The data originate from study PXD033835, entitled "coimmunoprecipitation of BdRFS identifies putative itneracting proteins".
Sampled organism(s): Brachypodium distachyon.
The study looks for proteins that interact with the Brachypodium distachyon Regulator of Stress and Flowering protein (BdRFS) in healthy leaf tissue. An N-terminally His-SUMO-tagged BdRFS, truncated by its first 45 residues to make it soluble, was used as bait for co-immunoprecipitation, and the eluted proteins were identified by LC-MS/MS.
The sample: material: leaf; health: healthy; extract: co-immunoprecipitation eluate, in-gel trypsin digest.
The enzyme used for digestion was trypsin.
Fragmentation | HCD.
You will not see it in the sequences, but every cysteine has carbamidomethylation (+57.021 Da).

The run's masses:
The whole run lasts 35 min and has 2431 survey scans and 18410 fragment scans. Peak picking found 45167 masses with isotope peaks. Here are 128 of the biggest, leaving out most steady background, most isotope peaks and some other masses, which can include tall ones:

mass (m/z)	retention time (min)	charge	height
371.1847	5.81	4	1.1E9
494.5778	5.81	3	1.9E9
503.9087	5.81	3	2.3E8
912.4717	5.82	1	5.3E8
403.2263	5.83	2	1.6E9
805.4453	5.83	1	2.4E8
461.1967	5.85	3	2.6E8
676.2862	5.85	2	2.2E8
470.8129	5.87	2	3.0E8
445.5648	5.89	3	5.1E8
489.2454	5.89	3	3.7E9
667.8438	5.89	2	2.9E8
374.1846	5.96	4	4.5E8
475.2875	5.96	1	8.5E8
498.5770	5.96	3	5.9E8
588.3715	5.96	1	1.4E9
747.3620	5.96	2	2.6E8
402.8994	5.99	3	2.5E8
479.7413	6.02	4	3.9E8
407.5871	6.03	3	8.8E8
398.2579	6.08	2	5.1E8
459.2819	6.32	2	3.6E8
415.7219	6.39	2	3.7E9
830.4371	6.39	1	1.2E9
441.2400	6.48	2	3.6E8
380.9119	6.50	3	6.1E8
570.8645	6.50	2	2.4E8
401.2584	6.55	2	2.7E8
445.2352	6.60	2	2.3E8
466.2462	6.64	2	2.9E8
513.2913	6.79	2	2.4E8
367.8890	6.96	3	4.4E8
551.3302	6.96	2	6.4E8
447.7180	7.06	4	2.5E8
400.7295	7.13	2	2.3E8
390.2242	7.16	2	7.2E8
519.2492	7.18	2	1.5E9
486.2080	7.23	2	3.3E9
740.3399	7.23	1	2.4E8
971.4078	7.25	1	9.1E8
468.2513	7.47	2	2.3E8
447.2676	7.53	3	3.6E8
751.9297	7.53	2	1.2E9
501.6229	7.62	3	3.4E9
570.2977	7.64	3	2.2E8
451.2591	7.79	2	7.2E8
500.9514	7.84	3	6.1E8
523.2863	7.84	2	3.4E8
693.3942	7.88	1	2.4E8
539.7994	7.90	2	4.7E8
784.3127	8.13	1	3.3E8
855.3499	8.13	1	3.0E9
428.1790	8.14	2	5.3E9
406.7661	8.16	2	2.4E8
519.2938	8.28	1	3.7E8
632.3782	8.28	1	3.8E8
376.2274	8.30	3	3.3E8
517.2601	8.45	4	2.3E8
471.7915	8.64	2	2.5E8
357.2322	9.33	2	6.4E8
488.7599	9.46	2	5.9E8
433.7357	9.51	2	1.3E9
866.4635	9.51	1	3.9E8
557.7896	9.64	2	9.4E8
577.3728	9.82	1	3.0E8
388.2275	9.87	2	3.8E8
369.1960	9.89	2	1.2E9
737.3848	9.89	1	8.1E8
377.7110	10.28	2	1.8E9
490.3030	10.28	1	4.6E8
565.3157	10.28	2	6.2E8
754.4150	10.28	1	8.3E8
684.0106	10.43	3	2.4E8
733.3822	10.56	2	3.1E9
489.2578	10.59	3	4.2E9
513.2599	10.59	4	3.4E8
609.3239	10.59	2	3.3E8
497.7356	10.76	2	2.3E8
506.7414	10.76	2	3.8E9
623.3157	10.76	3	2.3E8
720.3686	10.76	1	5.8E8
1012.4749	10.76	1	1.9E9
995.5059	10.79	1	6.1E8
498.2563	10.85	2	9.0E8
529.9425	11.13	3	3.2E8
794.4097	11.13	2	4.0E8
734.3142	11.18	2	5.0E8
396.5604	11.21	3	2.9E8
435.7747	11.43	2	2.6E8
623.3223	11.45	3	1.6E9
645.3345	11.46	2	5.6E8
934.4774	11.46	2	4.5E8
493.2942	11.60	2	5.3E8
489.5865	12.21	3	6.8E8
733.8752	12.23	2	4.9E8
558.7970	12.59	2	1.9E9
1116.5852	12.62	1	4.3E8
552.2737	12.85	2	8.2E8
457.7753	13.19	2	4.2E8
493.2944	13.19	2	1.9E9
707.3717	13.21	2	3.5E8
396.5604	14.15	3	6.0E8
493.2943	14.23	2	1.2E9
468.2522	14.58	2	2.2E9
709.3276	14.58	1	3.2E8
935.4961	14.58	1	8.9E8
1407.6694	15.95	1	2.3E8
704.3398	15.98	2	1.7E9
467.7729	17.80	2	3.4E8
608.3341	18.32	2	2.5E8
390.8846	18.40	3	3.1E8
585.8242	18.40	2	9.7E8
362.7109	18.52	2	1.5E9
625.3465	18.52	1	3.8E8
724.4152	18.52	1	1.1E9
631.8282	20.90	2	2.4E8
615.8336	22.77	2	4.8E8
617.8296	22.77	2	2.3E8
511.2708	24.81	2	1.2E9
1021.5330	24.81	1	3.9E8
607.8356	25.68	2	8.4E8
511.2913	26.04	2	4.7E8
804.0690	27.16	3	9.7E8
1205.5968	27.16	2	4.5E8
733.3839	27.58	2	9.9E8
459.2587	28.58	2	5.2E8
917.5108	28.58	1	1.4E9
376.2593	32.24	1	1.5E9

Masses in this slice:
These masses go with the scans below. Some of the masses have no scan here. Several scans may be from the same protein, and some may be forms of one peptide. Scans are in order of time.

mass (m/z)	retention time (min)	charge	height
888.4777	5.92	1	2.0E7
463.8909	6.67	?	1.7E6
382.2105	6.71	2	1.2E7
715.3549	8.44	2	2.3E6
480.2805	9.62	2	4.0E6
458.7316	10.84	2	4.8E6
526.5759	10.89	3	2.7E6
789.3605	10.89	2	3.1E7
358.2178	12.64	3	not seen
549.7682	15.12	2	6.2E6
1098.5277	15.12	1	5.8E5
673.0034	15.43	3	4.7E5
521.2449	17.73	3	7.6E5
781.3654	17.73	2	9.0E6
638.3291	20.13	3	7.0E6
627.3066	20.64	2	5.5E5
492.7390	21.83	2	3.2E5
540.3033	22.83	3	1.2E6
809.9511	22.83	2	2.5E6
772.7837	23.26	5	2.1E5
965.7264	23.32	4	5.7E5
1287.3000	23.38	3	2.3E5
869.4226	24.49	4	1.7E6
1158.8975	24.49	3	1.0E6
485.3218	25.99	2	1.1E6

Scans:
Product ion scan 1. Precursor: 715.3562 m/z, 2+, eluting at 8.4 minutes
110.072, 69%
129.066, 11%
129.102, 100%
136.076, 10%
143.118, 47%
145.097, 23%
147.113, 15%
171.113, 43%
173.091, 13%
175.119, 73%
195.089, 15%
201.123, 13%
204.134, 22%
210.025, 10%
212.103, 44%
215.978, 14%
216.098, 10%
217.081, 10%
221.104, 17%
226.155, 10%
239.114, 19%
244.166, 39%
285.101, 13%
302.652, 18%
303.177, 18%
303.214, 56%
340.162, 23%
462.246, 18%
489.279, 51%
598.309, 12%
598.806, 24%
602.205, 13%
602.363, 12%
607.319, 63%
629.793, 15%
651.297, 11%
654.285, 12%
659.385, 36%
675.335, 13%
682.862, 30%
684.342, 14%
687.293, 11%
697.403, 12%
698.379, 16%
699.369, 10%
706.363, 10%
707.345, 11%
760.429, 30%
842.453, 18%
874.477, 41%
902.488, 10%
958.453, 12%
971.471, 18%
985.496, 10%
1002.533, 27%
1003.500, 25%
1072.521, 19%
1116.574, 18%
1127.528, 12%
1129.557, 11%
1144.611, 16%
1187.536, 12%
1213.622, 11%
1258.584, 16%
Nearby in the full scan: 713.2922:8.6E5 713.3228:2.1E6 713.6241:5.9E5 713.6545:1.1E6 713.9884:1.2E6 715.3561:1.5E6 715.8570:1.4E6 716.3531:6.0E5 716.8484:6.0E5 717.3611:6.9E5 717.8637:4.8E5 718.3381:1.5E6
Proposed sequence: TDPNQNTGISVQR - 99%
Identified fragments:
175.119  y1
217.081  b2
303.177  y2
340.162  internal-PNQ
489.279  y4
598.309  y11-H2O++
598.806  y11-NH3++
602.363  y5
607.319  y11++
659.385  y6
760.429  y7
874.477  y8
985.496  y9-NH3
1002.533  y9
1116.574  y10
1127.528  b11
1213.622  y11

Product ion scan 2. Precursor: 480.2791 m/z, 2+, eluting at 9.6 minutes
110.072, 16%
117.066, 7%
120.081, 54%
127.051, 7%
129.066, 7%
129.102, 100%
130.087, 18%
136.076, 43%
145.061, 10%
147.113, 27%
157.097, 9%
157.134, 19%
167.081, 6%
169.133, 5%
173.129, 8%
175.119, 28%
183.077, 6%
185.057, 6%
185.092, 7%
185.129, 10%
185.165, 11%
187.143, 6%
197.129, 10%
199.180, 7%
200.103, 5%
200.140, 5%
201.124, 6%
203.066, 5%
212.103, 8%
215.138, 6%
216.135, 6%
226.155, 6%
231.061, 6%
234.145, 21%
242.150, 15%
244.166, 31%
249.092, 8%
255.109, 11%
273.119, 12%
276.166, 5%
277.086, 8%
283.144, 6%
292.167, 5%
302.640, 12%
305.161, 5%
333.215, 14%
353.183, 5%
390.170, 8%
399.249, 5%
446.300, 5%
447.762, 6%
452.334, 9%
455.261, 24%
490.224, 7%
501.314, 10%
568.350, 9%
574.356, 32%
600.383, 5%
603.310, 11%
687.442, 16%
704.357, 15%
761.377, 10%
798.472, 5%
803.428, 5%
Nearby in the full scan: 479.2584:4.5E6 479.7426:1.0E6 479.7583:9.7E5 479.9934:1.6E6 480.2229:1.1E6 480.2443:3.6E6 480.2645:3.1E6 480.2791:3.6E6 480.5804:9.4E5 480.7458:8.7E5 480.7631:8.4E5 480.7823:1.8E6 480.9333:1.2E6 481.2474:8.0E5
Proposed sequence: GSQLGAIVSK - 99%
Identified fragments:
117.066  a2
127.051  b2-H2O
129.102  y1-H2O
130.087  y1-NH3
145.061  b2
147.113  y1
216.135  y2-H2O
234.145  y2
242.150  internal-LGA
255.109  b3-H2O
273.119  b3
333.215  y3
399.249  y8-H2O++
446.300  y4
574.356  y6
687.442  y7
798.472  y8-NH3

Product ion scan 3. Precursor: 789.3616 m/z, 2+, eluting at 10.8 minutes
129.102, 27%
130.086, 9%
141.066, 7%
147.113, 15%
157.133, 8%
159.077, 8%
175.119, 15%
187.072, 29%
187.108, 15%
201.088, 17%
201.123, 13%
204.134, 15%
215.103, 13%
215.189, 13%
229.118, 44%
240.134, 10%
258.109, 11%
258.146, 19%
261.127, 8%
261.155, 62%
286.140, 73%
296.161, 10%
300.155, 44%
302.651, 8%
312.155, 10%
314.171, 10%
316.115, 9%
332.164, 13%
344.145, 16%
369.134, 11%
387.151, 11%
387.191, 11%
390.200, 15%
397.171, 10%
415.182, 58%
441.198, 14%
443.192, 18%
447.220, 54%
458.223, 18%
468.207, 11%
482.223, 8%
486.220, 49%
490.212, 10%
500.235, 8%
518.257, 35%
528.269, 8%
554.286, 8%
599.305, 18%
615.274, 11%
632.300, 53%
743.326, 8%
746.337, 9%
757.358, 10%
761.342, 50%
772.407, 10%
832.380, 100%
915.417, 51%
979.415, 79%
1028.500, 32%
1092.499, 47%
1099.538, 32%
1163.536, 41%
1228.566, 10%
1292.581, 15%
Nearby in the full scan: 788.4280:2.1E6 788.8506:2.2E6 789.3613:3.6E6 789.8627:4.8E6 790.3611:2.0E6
Proposed sequence: ADVEALM[Oxidation]AENAGEGGK - 99%
Identified fragments:
129.102  y1-H2O
130.086  y1-NH3
147.113  y1
159.077  a2
187.072  b2
187.108  y2-NH3
201.088  internal-EA
201.123  internal-VE-CO
204.134  y2
215.103  internal-DV
229.118  internal-VE
258.109  internal-AGE
258.146  a3
261.127  internal-LM[Oxidation]
261.155  y3
286.140  b3
296.161  internal-EAL-H2O
300.155  internal-VEA
314.171  internal-EAL
332.164  internal-ALM[Oxidation]
344.145  internal-DVE
387.191  a4
390.200  y4
397.171  b4-H2O
415.182  b4
447.220  y5
458.223  a5
468.207  b5-H2O
486.220  b5
490.212  y10++
518.257  y6
599.305  b6
615.274  y7-NH3
632.300  y7
743.326  y8-H2O
746.337  b7
757.358  precursor-CH4SO++
761.342  y8
832.380  y9
915.417  y10-CH4SO
979.415  y10
1028.500  y11-CH4SO
1092.499  y11
1099.538  y12-CH4SO
1163.536  y12
1292.581  y13

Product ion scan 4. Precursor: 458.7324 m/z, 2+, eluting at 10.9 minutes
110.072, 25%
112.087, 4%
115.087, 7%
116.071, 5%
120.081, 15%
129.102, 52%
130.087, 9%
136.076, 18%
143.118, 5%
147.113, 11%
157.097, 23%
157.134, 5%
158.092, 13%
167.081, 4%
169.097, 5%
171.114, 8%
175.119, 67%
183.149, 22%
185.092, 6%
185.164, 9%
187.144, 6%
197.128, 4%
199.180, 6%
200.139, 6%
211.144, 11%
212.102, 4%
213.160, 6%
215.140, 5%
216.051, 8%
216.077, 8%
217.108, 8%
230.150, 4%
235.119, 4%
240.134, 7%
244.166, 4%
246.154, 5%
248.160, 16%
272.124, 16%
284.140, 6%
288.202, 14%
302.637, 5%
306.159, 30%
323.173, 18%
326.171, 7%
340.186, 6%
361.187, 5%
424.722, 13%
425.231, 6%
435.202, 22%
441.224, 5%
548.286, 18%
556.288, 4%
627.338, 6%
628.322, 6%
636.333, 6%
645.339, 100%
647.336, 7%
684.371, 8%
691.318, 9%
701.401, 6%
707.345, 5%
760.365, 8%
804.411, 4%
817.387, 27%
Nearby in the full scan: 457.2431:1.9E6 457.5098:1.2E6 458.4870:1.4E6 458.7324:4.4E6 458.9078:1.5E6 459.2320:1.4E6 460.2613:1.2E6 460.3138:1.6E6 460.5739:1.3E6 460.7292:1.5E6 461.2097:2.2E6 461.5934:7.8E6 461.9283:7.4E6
Proposed sequence: VGDPIEMR - 99%
Identified fragments:
112.087  immonium R-NH3
129.102  a2
157.097  b2
158.092  y1-NH3
175.119  y1
183.149  internal-PI-CO
211.144  internal-PI
272.124  b3
306.159  y2
323.173  y5++
326.171  internal-DPI
340.186  internal-PIE
435.202  y3
548.286  y4
645.339  y5
760.365  y6
817.387  y7

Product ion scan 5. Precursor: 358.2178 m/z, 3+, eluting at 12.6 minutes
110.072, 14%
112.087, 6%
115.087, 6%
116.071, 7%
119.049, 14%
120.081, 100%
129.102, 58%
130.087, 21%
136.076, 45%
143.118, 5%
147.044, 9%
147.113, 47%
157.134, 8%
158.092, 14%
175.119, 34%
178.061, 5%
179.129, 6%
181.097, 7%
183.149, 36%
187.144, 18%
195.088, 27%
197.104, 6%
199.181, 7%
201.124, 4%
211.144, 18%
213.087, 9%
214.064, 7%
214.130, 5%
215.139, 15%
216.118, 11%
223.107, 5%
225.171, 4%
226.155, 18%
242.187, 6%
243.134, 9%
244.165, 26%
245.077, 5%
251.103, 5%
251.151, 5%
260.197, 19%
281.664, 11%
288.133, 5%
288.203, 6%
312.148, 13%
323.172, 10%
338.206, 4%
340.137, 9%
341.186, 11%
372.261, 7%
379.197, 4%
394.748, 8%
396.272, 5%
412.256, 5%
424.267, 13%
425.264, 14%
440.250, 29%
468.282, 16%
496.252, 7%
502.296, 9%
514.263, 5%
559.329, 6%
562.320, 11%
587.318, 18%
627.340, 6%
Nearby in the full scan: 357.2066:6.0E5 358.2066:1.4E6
Proposed sequence: none found

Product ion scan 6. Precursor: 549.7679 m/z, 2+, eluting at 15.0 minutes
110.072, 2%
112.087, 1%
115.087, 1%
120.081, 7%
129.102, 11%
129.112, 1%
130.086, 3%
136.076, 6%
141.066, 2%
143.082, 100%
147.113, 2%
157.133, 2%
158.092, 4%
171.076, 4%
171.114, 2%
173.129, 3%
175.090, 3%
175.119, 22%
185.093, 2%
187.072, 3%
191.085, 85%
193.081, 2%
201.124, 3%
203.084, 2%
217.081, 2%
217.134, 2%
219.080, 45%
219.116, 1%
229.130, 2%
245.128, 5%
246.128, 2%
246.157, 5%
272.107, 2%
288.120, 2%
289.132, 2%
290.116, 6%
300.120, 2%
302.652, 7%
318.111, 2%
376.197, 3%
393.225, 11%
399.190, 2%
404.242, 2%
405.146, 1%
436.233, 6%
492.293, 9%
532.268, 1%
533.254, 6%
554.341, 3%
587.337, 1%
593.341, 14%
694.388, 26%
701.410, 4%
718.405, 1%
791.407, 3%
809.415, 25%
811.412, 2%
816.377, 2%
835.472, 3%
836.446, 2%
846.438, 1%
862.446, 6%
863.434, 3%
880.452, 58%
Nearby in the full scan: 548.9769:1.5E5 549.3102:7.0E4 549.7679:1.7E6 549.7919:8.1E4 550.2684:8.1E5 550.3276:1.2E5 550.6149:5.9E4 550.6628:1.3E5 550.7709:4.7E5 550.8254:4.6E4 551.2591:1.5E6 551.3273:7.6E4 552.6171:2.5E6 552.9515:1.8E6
Proposed sequence: SMADTTVFAR - 99%
Identified fragments:
112.087  immonium R-NH3
120.081  immonium F
129.112  immonium R
158.092  y1-NH3
173.129  internal-TV-CO
175.090  internal-MA-CO
175.119  y1
187.072  internal-AD
191.085  a2
201.124  internal-TV
203.084  internal-MA
217.081  internal-DT
219.080  b2
229.130  y2-NH3
246.157  y2
272.107  b3-H2O
288.120  internal-ADT
290.116  b3
318.111  internal-MAD
376.197  y3-NH3
393.225  y3
405.146  b4
492.293  y4
593.341  y5
694.388  y6
791.407  y7-H2O
809.415  y7
862.446  y8-H2O
880.452  y8

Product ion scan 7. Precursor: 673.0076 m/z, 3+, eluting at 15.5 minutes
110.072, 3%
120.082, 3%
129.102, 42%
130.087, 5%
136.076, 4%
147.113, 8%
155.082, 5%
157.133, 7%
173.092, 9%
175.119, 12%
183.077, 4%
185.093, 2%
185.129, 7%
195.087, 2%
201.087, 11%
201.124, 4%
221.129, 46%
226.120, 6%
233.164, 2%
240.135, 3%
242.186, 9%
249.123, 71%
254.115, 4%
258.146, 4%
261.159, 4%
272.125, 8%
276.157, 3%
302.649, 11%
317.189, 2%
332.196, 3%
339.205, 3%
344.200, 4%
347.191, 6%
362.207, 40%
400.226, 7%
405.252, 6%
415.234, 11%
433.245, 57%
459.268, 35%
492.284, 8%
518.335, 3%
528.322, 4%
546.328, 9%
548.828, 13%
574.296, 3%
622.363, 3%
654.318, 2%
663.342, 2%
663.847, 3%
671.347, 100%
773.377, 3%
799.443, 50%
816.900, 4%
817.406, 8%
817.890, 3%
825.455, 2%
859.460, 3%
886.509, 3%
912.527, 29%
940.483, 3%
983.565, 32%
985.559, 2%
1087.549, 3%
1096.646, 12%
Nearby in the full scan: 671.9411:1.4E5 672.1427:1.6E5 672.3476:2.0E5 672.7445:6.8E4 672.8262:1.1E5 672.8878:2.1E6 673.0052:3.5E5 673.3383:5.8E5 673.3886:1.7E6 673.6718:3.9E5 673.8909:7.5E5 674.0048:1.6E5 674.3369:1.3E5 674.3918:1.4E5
Proposed sequence: EAALSSDQKFDHIDIAEK - 90%
Identified fragments:
110.072  immonium H
120.082  immonium F
129.102  y1-H2O
130.087  y1-NH3
147.113  y1
173.092  a2
183.077  b2-H2O
201.087  b2
254.115  b3-H2O
258.146  y2-H2O
272.125  b3
276.157  y2
347.191  y3
663.342  y11-H2O++
663.847  y11-NH3++
773.377  y13++
816.900  y14++
825.455  y7
940.483  y8
1087.549  y9

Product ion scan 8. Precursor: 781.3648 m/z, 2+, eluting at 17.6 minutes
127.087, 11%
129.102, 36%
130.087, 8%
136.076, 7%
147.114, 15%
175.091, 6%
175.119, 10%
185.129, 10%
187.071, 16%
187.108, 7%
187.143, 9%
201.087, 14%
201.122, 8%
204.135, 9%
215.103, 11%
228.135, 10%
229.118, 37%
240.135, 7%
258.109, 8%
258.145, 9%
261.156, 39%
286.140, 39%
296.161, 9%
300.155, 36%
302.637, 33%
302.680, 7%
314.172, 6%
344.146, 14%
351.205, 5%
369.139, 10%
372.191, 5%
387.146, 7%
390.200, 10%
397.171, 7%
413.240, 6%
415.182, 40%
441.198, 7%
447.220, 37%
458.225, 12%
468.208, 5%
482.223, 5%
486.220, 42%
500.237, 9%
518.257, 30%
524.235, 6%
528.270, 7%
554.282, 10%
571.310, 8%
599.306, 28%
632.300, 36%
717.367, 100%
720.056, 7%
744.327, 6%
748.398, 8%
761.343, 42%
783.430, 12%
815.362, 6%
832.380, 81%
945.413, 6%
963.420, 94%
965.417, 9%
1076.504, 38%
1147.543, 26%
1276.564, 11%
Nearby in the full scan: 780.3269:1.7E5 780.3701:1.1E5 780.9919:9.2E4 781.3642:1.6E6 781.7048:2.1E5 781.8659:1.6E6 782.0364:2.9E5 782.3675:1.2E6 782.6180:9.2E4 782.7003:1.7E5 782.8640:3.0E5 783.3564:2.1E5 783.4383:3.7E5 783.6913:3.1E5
Compared with scan 3, this peptide measures about 15.99 Da lighter. Recurring here: scan 3's y2, y3, y4, y5, y6, y7, y8 and y9. Moved by the same mass: that scan's y10 to 963.420, y11 to 1076.504, y12 to 1147.543.
Proposed sequence: ADVEALMAENAGEGGK - 99%
Identified fragments:
129.102  y1-H2O
130.087  y1-NH3
147.114  y1
185.129  internal-AL
187.071  b2
187.108  y2-NH3
201.087  internal-EA
201.122  internal-VE-CO
204.135  y2
215.103  internal-DV
229.118  internal-VE
258.109  internal-AGE
258.145  a3
261.156  y3
286.140  b3
296.161  internal-EAL-H2O
300.155  internal-VEA
314.172  internal-EAL
344.146  internal-DVE
372.191  y4-H2O
390.200  y4
397.171  b4-H2O
413.240  internal-VEAL
415.182  b4
447.220  y5
458.225  a5
468.208  b5-H2O
486.220  b5
518.257  y6
571.310  a6
599.306  b6
632.300  y7
761.343  y8
832.380  y9
945.413  y10-H2O
963.420  y10
1076.504  y11
1147.543  y12

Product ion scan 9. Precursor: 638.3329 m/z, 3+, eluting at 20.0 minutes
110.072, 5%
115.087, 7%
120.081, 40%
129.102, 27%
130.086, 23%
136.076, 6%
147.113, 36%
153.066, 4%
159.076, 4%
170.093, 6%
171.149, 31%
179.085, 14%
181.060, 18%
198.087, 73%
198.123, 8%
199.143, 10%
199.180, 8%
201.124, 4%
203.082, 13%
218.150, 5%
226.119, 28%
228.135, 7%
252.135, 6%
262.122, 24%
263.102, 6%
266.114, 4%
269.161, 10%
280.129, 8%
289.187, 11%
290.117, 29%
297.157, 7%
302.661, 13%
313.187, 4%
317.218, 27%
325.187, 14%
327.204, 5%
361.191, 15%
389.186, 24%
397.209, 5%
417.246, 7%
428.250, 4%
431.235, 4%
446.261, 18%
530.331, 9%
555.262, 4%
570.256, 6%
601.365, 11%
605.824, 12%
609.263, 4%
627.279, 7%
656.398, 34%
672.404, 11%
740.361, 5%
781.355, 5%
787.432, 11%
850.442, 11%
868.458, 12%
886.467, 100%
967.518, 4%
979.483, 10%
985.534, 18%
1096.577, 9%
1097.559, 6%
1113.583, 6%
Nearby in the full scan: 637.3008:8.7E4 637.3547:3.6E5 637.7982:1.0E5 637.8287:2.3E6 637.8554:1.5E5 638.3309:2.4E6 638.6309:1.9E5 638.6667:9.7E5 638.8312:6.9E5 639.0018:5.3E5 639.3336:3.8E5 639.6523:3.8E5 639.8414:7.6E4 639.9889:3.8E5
Proposed sequence: VVQVHSAEEFDAALQAAK - 99%
Identified fragments:
110.072  immonium H
120.081  immonium F
129.102  y1-H2O
130.086  y1-NH3
147.113  y1
171.149  a2
199.143  b2
201.124  y2-NH3
218.150  y2
289.187  y3
313.187  internal-ALQ
327.204  b3
417.246  y4
530.331  y5
555.262  b10-NH3++
601.365  y6
672.404  y7
740.361  b14-NH3++
787.432  y8
850.442  b8
979.483  b9

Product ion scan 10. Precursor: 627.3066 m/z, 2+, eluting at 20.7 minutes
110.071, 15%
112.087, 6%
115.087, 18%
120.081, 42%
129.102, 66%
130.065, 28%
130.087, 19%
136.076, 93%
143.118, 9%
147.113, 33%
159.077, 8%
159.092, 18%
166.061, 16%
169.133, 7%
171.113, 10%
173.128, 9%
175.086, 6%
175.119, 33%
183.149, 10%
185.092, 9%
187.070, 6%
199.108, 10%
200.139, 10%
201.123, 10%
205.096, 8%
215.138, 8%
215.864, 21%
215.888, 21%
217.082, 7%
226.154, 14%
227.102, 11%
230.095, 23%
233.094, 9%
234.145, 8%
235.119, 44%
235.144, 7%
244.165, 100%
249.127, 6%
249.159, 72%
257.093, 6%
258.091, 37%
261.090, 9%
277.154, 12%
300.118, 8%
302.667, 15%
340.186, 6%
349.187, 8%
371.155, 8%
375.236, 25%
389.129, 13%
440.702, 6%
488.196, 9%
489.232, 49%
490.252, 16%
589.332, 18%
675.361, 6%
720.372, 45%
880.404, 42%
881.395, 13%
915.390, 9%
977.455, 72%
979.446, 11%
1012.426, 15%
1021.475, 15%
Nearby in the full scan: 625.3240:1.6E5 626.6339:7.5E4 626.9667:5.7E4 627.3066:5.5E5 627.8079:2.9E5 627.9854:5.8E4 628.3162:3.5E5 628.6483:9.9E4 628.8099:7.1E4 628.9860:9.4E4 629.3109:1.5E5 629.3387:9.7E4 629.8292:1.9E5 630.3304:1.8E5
Proposed sequence: IYPCMVDLSR - 99%
Identified fragments:
112.087  immonium R-NH3
136.076  immonium Y
175.119  y1
249.159  a2
277.154  b2
375.236  y3
389.129  internal-PCM
440.702  y7++
488.196  internal-PCMV
489.232  y8++
589.332  y5
720.372  y6
880.404  y7
977.455  y8

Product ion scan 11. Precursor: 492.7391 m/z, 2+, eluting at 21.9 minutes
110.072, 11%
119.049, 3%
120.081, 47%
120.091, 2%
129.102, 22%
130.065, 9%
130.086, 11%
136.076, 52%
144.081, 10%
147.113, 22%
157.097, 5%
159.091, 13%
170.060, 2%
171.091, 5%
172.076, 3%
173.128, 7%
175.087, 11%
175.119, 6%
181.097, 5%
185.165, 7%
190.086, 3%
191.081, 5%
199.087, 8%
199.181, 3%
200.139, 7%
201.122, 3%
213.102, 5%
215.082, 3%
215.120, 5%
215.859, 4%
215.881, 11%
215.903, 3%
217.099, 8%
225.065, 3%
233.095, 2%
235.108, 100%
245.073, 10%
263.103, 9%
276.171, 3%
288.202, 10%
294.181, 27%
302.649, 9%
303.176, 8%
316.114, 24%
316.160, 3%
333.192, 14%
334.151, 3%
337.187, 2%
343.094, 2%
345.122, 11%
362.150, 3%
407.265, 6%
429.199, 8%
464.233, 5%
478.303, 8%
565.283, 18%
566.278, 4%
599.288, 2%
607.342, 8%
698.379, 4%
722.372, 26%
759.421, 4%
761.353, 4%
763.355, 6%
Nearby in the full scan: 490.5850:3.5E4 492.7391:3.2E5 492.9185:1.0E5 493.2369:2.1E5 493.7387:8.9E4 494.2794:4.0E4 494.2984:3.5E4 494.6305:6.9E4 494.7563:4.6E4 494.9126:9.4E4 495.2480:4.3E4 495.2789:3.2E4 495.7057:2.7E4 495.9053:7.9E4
Proposed sequence: DFDEALFK - 99%
Identified fragments:
120.081  immonium F
129.102  y1-H2O
130.086  y1-NH3
147.113  y1
235.108  a2
263.103  b2
276.171  y2-H2O
294.181  y2
316.114  internal-DEA
407.265  y3
429.199  internal-DEAL
478.303  y4
607.342  y5
722.372  y6

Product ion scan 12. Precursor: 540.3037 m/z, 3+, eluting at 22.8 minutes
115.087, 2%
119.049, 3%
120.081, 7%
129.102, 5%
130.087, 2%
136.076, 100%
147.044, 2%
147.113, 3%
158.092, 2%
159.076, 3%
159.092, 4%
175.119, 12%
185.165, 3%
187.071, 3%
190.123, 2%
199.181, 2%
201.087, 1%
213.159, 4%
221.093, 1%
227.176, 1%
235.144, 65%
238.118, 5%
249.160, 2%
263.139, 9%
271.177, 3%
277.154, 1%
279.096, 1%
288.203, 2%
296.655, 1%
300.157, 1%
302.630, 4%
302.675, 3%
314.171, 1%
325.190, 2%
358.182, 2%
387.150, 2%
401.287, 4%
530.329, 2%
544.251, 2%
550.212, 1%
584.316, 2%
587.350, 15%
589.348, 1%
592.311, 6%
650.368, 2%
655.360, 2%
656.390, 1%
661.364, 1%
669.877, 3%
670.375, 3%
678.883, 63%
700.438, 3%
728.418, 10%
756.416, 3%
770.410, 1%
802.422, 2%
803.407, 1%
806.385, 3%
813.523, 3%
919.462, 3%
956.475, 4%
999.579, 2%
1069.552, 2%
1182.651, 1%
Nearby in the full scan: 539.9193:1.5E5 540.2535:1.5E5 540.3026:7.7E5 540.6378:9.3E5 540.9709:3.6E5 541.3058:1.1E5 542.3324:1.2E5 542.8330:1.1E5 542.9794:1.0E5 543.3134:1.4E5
Proposed sequence: YVGSGRGELIGEILR - 99%
Identified fragments:
136.076  immonium Y
158.092  y1-NH3
159.076  internal-GE-CO
175.119  y1
187.071  internal-GE
199.181  internal-LI-CO
227.176  internal-LI
235.144  a2
263.139  b2
271.177  y2-NH3
288.203  y2
300.157  internal-GEL
358.182  internal-GSGR
401.287  y3
530.329  y4
587.350  y5
650.368  y12++
669.877  y13-H2O++
670.375  y13-NH3++
678.883  y13++
700.438  y6
728.418  y14++
806.385  b8
813.523  y7
919.462  b9
999.579  y9

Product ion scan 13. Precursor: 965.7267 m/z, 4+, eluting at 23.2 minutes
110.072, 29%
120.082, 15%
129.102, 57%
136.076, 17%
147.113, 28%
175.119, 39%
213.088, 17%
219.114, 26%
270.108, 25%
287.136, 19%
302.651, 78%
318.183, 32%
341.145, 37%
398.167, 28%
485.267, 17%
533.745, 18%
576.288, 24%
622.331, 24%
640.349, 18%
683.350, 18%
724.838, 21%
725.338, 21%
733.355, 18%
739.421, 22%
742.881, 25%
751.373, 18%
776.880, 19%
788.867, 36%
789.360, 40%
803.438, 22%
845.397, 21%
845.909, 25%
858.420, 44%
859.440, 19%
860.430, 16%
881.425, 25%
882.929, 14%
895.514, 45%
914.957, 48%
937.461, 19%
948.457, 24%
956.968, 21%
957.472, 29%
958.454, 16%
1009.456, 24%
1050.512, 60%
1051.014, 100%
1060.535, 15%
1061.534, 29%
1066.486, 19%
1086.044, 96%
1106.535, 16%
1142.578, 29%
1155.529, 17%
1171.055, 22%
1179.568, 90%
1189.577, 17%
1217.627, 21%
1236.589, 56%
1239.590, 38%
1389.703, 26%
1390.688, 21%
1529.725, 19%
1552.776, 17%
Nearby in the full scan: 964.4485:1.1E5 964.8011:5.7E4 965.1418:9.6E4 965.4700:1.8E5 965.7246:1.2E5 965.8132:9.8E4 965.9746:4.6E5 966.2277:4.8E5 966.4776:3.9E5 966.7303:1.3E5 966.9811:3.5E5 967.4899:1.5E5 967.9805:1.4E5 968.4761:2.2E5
Proposed sequence: GAEKVHEEEGIGPDQLAGDVLYYGDNHAGVVQLHSR - 99%
Identified fragments:
110.072  immonium H
136.076  immonium Y
175.119  y1
213.088  internal-PD
270.108  internal-GPD
341.145  internal-PDQ
398.167  internal-GPDQ
485.267  b5
533.745  b10++
622.331  b6
640.349  y5
724.838  b14++
725.338  b14++ isotope
733.355  b7-H2O
739.421  y6
751.373  b7
776.880  y14++
788.867  b15++
845.397  b16++
858.420  y15++
895.514  y8
914.957  y16++
1009.456  b9
1050.512  y19++
1051.014  y19++ isotope
1066.486  b10
1086.044  y20++
1142.578  y21++
1179.568  b11
1236.589  b12
1389.703  y13
1552.776  y14

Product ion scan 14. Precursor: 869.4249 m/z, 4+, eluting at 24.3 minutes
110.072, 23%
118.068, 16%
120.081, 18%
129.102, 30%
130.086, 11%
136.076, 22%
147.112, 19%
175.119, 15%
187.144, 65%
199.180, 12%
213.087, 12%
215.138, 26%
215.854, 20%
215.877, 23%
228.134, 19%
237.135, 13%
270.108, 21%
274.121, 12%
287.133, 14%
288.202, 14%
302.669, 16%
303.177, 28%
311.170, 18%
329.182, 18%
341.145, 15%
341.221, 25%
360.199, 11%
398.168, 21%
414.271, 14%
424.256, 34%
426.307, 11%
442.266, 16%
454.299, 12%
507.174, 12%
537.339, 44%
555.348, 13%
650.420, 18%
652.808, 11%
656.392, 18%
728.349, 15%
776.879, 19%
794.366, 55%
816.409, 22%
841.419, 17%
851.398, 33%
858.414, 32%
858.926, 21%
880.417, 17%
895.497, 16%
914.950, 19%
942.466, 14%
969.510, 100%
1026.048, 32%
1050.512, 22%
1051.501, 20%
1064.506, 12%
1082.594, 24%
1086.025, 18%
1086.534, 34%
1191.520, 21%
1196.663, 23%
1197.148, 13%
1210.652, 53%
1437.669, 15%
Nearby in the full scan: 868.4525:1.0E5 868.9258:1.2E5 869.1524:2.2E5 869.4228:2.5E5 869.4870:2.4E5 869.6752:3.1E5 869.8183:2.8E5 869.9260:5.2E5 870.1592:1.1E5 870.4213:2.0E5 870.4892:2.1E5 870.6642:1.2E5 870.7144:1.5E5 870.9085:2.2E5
Compared with scan 13, this peptide measures about 385.21 Da lighter. Recurring here: scan 13's y1, y8, y14++, y15++, y16++, y19++ and y20++. Shifted by that mass, divided by the ion's charge: scan 13's b10++ to 341.145 (b6++ here), b11 to 794.366 (b7 here), b12 to 851.398 (b8 here), b16++ to 652.808 (b12++ here).
Proposed sequence: VHEEEGIGPDQLAGDVLYYGDNHAGVVQLHSR - 90%
Identified fragments:
110.072  immonium H
136.076  immonium Y
175.119  y1
228.134  internal-GIG
237.135  b2
270.108  internal-GPD
341.145  b6++
398.168  internal-GPDQ
652.808  b12++
776.879  y14++
794.366  b7
851.398  b8
858.414  y15++
880.417  b17++
895.497  y8
914.950  y16++
1050.512  y19++
1086.025  y20++
1086.534  y20++ isotope
1191.520  b11

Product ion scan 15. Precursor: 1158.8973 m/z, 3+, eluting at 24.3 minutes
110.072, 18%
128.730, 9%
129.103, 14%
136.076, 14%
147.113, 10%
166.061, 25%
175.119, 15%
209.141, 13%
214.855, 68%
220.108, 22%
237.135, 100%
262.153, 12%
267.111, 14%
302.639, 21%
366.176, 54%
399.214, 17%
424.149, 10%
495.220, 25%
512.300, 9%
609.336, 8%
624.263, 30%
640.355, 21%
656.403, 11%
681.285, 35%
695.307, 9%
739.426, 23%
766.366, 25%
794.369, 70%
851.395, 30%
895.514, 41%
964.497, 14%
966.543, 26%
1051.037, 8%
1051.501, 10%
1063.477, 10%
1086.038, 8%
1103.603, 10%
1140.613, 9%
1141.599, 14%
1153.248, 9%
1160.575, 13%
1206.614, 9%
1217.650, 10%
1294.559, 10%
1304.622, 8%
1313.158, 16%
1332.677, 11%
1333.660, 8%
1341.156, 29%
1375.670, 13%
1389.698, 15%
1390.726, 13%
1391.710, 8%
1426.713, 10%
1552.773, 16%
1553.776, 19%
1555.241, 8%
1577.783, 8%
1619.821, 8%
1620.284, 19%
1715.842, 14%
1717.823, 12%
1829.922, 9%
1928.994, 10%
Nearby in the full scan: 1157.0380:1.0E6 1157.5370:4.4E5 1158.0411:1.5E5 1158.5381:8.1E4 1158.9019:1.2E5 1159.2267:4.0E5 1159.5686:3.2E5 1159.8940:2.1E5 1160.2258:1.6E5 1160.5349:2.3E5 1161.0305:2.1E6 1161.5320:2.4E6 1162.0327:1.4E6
Same neutral mass as scan 14, at another charge and at about the same time. Recurring here: that scan's b2, b7, b8, y1, y8 and y20++.
Proposed sequence: VHEEEGIGPDQLAGDVLYYGDNHAGVVQLHSR - 99%
Identified fragments:
110.072  immonium H
136.076  immonium Y
175.119  y1
209.141  a2
237.135  b2
262.153  y2
267.111  internal-HE
366.176  b3
399.214  y3
495.220  b4
512.300  y4
609.336  y11++
624.263  b5
640.355  y5
681.285  b6
739.426  y6
794.369  b7
851.395  b8
895.514  y8
964.497  y17++
966.543  y9
1063.477  b10
1086.038  y20++
1103.603  y10
1206.614  y22++
1217.650  y11
1304.622  b12
1332.677  y12
1341.156  y25++
1375.670  b13
1389.698  y13
1552.773  y14
1553.776  y14 isotope
1555.241  y29++
1715.842  y15

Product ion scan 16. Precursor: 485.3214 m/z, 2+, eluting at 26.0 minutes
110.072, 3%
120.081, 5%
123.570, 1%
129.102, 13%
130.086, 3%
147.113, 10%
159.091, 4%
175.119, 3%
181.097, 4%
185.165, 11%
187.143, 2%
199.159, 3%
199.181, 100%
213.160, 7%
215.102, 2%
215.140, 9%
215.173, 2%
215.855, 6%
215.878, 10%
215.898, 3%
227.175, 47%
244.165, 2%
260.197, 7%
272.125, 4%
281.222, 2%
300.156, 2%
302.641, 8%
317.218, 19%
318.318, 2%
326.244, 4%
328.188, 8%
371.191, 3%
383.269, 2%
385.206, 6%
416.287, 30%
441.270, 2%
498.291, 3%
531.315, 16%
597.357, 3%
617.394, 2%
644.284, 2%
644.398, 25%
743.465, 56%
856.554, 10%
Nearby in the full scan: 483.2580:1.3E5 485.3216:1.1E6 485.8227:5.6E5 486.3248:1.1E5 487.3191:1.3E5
Proposed sequence: LLVLDVGLK - 99%
Identified fragments:
129.102  y1-H2O
130.086  y1-NH3
147.113  y1
185.165  internal-LV-CO
199.181  a2
213.160  internal-LV
215.102  internal-DV
227.175  b2
260.197  y2
272.125  internal-DVG
317.218  y3
326.244  b3
328.188  internal-VLD
385.206  internal-LDVG
416.287  y4
441.270  internal-LVLD
531.315  y5
644.398  y6
743.465  y7
856.554  y8

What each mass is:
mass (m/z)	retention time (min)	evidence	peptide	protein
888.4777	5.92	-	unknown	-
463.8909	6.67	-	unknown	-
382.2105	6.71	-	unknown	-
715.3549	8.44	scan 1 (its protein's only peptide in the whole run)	TDPNQNTGISVQR	Pectinesterase (I1HEX8) (rests on one peptide)
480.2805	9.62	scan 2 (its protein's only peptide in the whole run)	GSQLGAIVSK	NAD(P)H-hydrate epimerase (A0A0Q3JDW0) (rests on one peptide)
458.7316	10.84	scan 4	VGDPIEMR	Uncharacterized protein (I1HL79)
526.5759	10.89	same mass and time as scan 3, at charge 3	ADVEALM[Oxidation]AENAGEGGK	Thioredoxin domain-containing protein (I1GUK1)
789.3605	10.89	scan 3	ADVEALM[Oxidation]AENAGEGGK	Thioredoxin domain-containing protein (I1GUK1)
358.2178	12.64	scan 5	unknown	-
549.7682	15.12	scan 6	SMADTTVFAR	Thioredoxin domain-containing protein (I1GUK1)
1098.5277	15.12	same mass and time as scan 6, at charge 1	SMADTTVFAR	Thioredoxin domain-containing protein (I1GUK1)
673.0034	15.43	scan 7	EAALSSDQKFDHIDIAEK	Uncharacterized protein (I1HL79)
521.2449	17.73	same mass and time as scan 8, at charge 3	ADVEALMAENAGEGGK	Thioredoxin domain-containing protein (I1GUK1)
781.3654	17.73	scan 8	ADVEALMAENAGEGGK	Thioredoxin domain-containing protein (I1GUK1)
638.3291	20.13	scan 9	VVQVHSAEEFDAALQAAK	Thioredoxin domain-containing protein (I1GUK1)
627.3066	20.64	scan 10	IYPCMVDLSR	Thioredoxin domain-containing protein (I1GUK1)
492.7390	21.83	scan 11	DFDEALFK	Uncharacterized protein (I1HL79)
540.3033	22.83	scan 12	YVGSGRGELIGEILR	Thioredoxin domain-containing protein (I1GUK1)
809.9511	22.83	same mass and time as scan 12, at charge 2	YVGSGRGELIGEILR	Thioredoxin domain-containing protein (I1GUK1)
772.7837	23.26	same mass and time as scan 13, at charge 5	GAEKVHEEEGIGPDQLAGDVLYYGDNHAGVVQLHSR	Thioredoxin domain-containing protein (I1GUK1)
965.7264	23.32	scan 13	GAEKVHEEEGIGPDQLAGDVLYYGDNHAGVVQLHSR	Thioredoxin domain-containing protein (I1GUK1)
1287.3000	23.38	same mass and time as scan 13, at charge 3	GAEKVHEEEGIGPDQLAGDVLYYGDNHAGVVQLHSR	Thioredoxin domain-containing protein (I1GUK1)
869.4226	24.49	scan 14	VHEEEGIGPDQLAGDVLYYGDNHAGVVQLHSR	Thioredoxin domain-containing protein (I1GUK1)
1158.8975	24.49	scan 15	VHEEEGIGPDQLAGDVLYYGDNHAGVVQLHSR	Thioredoxin domain-containing protein (I1GUK1)
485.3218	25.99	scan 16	LLVLDVGLK	Thioredoxin domain-containing protein (I1GUK1)

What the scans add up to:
- Scans 3, 6, 8, 9, 10, 12, 13, 14, 15 and 16: 8 peptides of Thioredoxin domain-containing protein (LOC100830706, I1GUK1). These scans cover residues 82-99, 118-127, 165-225, 243-252 and 288-302 of its 310 residues.
- Scans 4, 7 and 11: 3 peptides of Uncharacterized protein (LOC104582731, I1HL79). These scans cover residues 233-240, 674-681 and 704-721 of its 836 residues.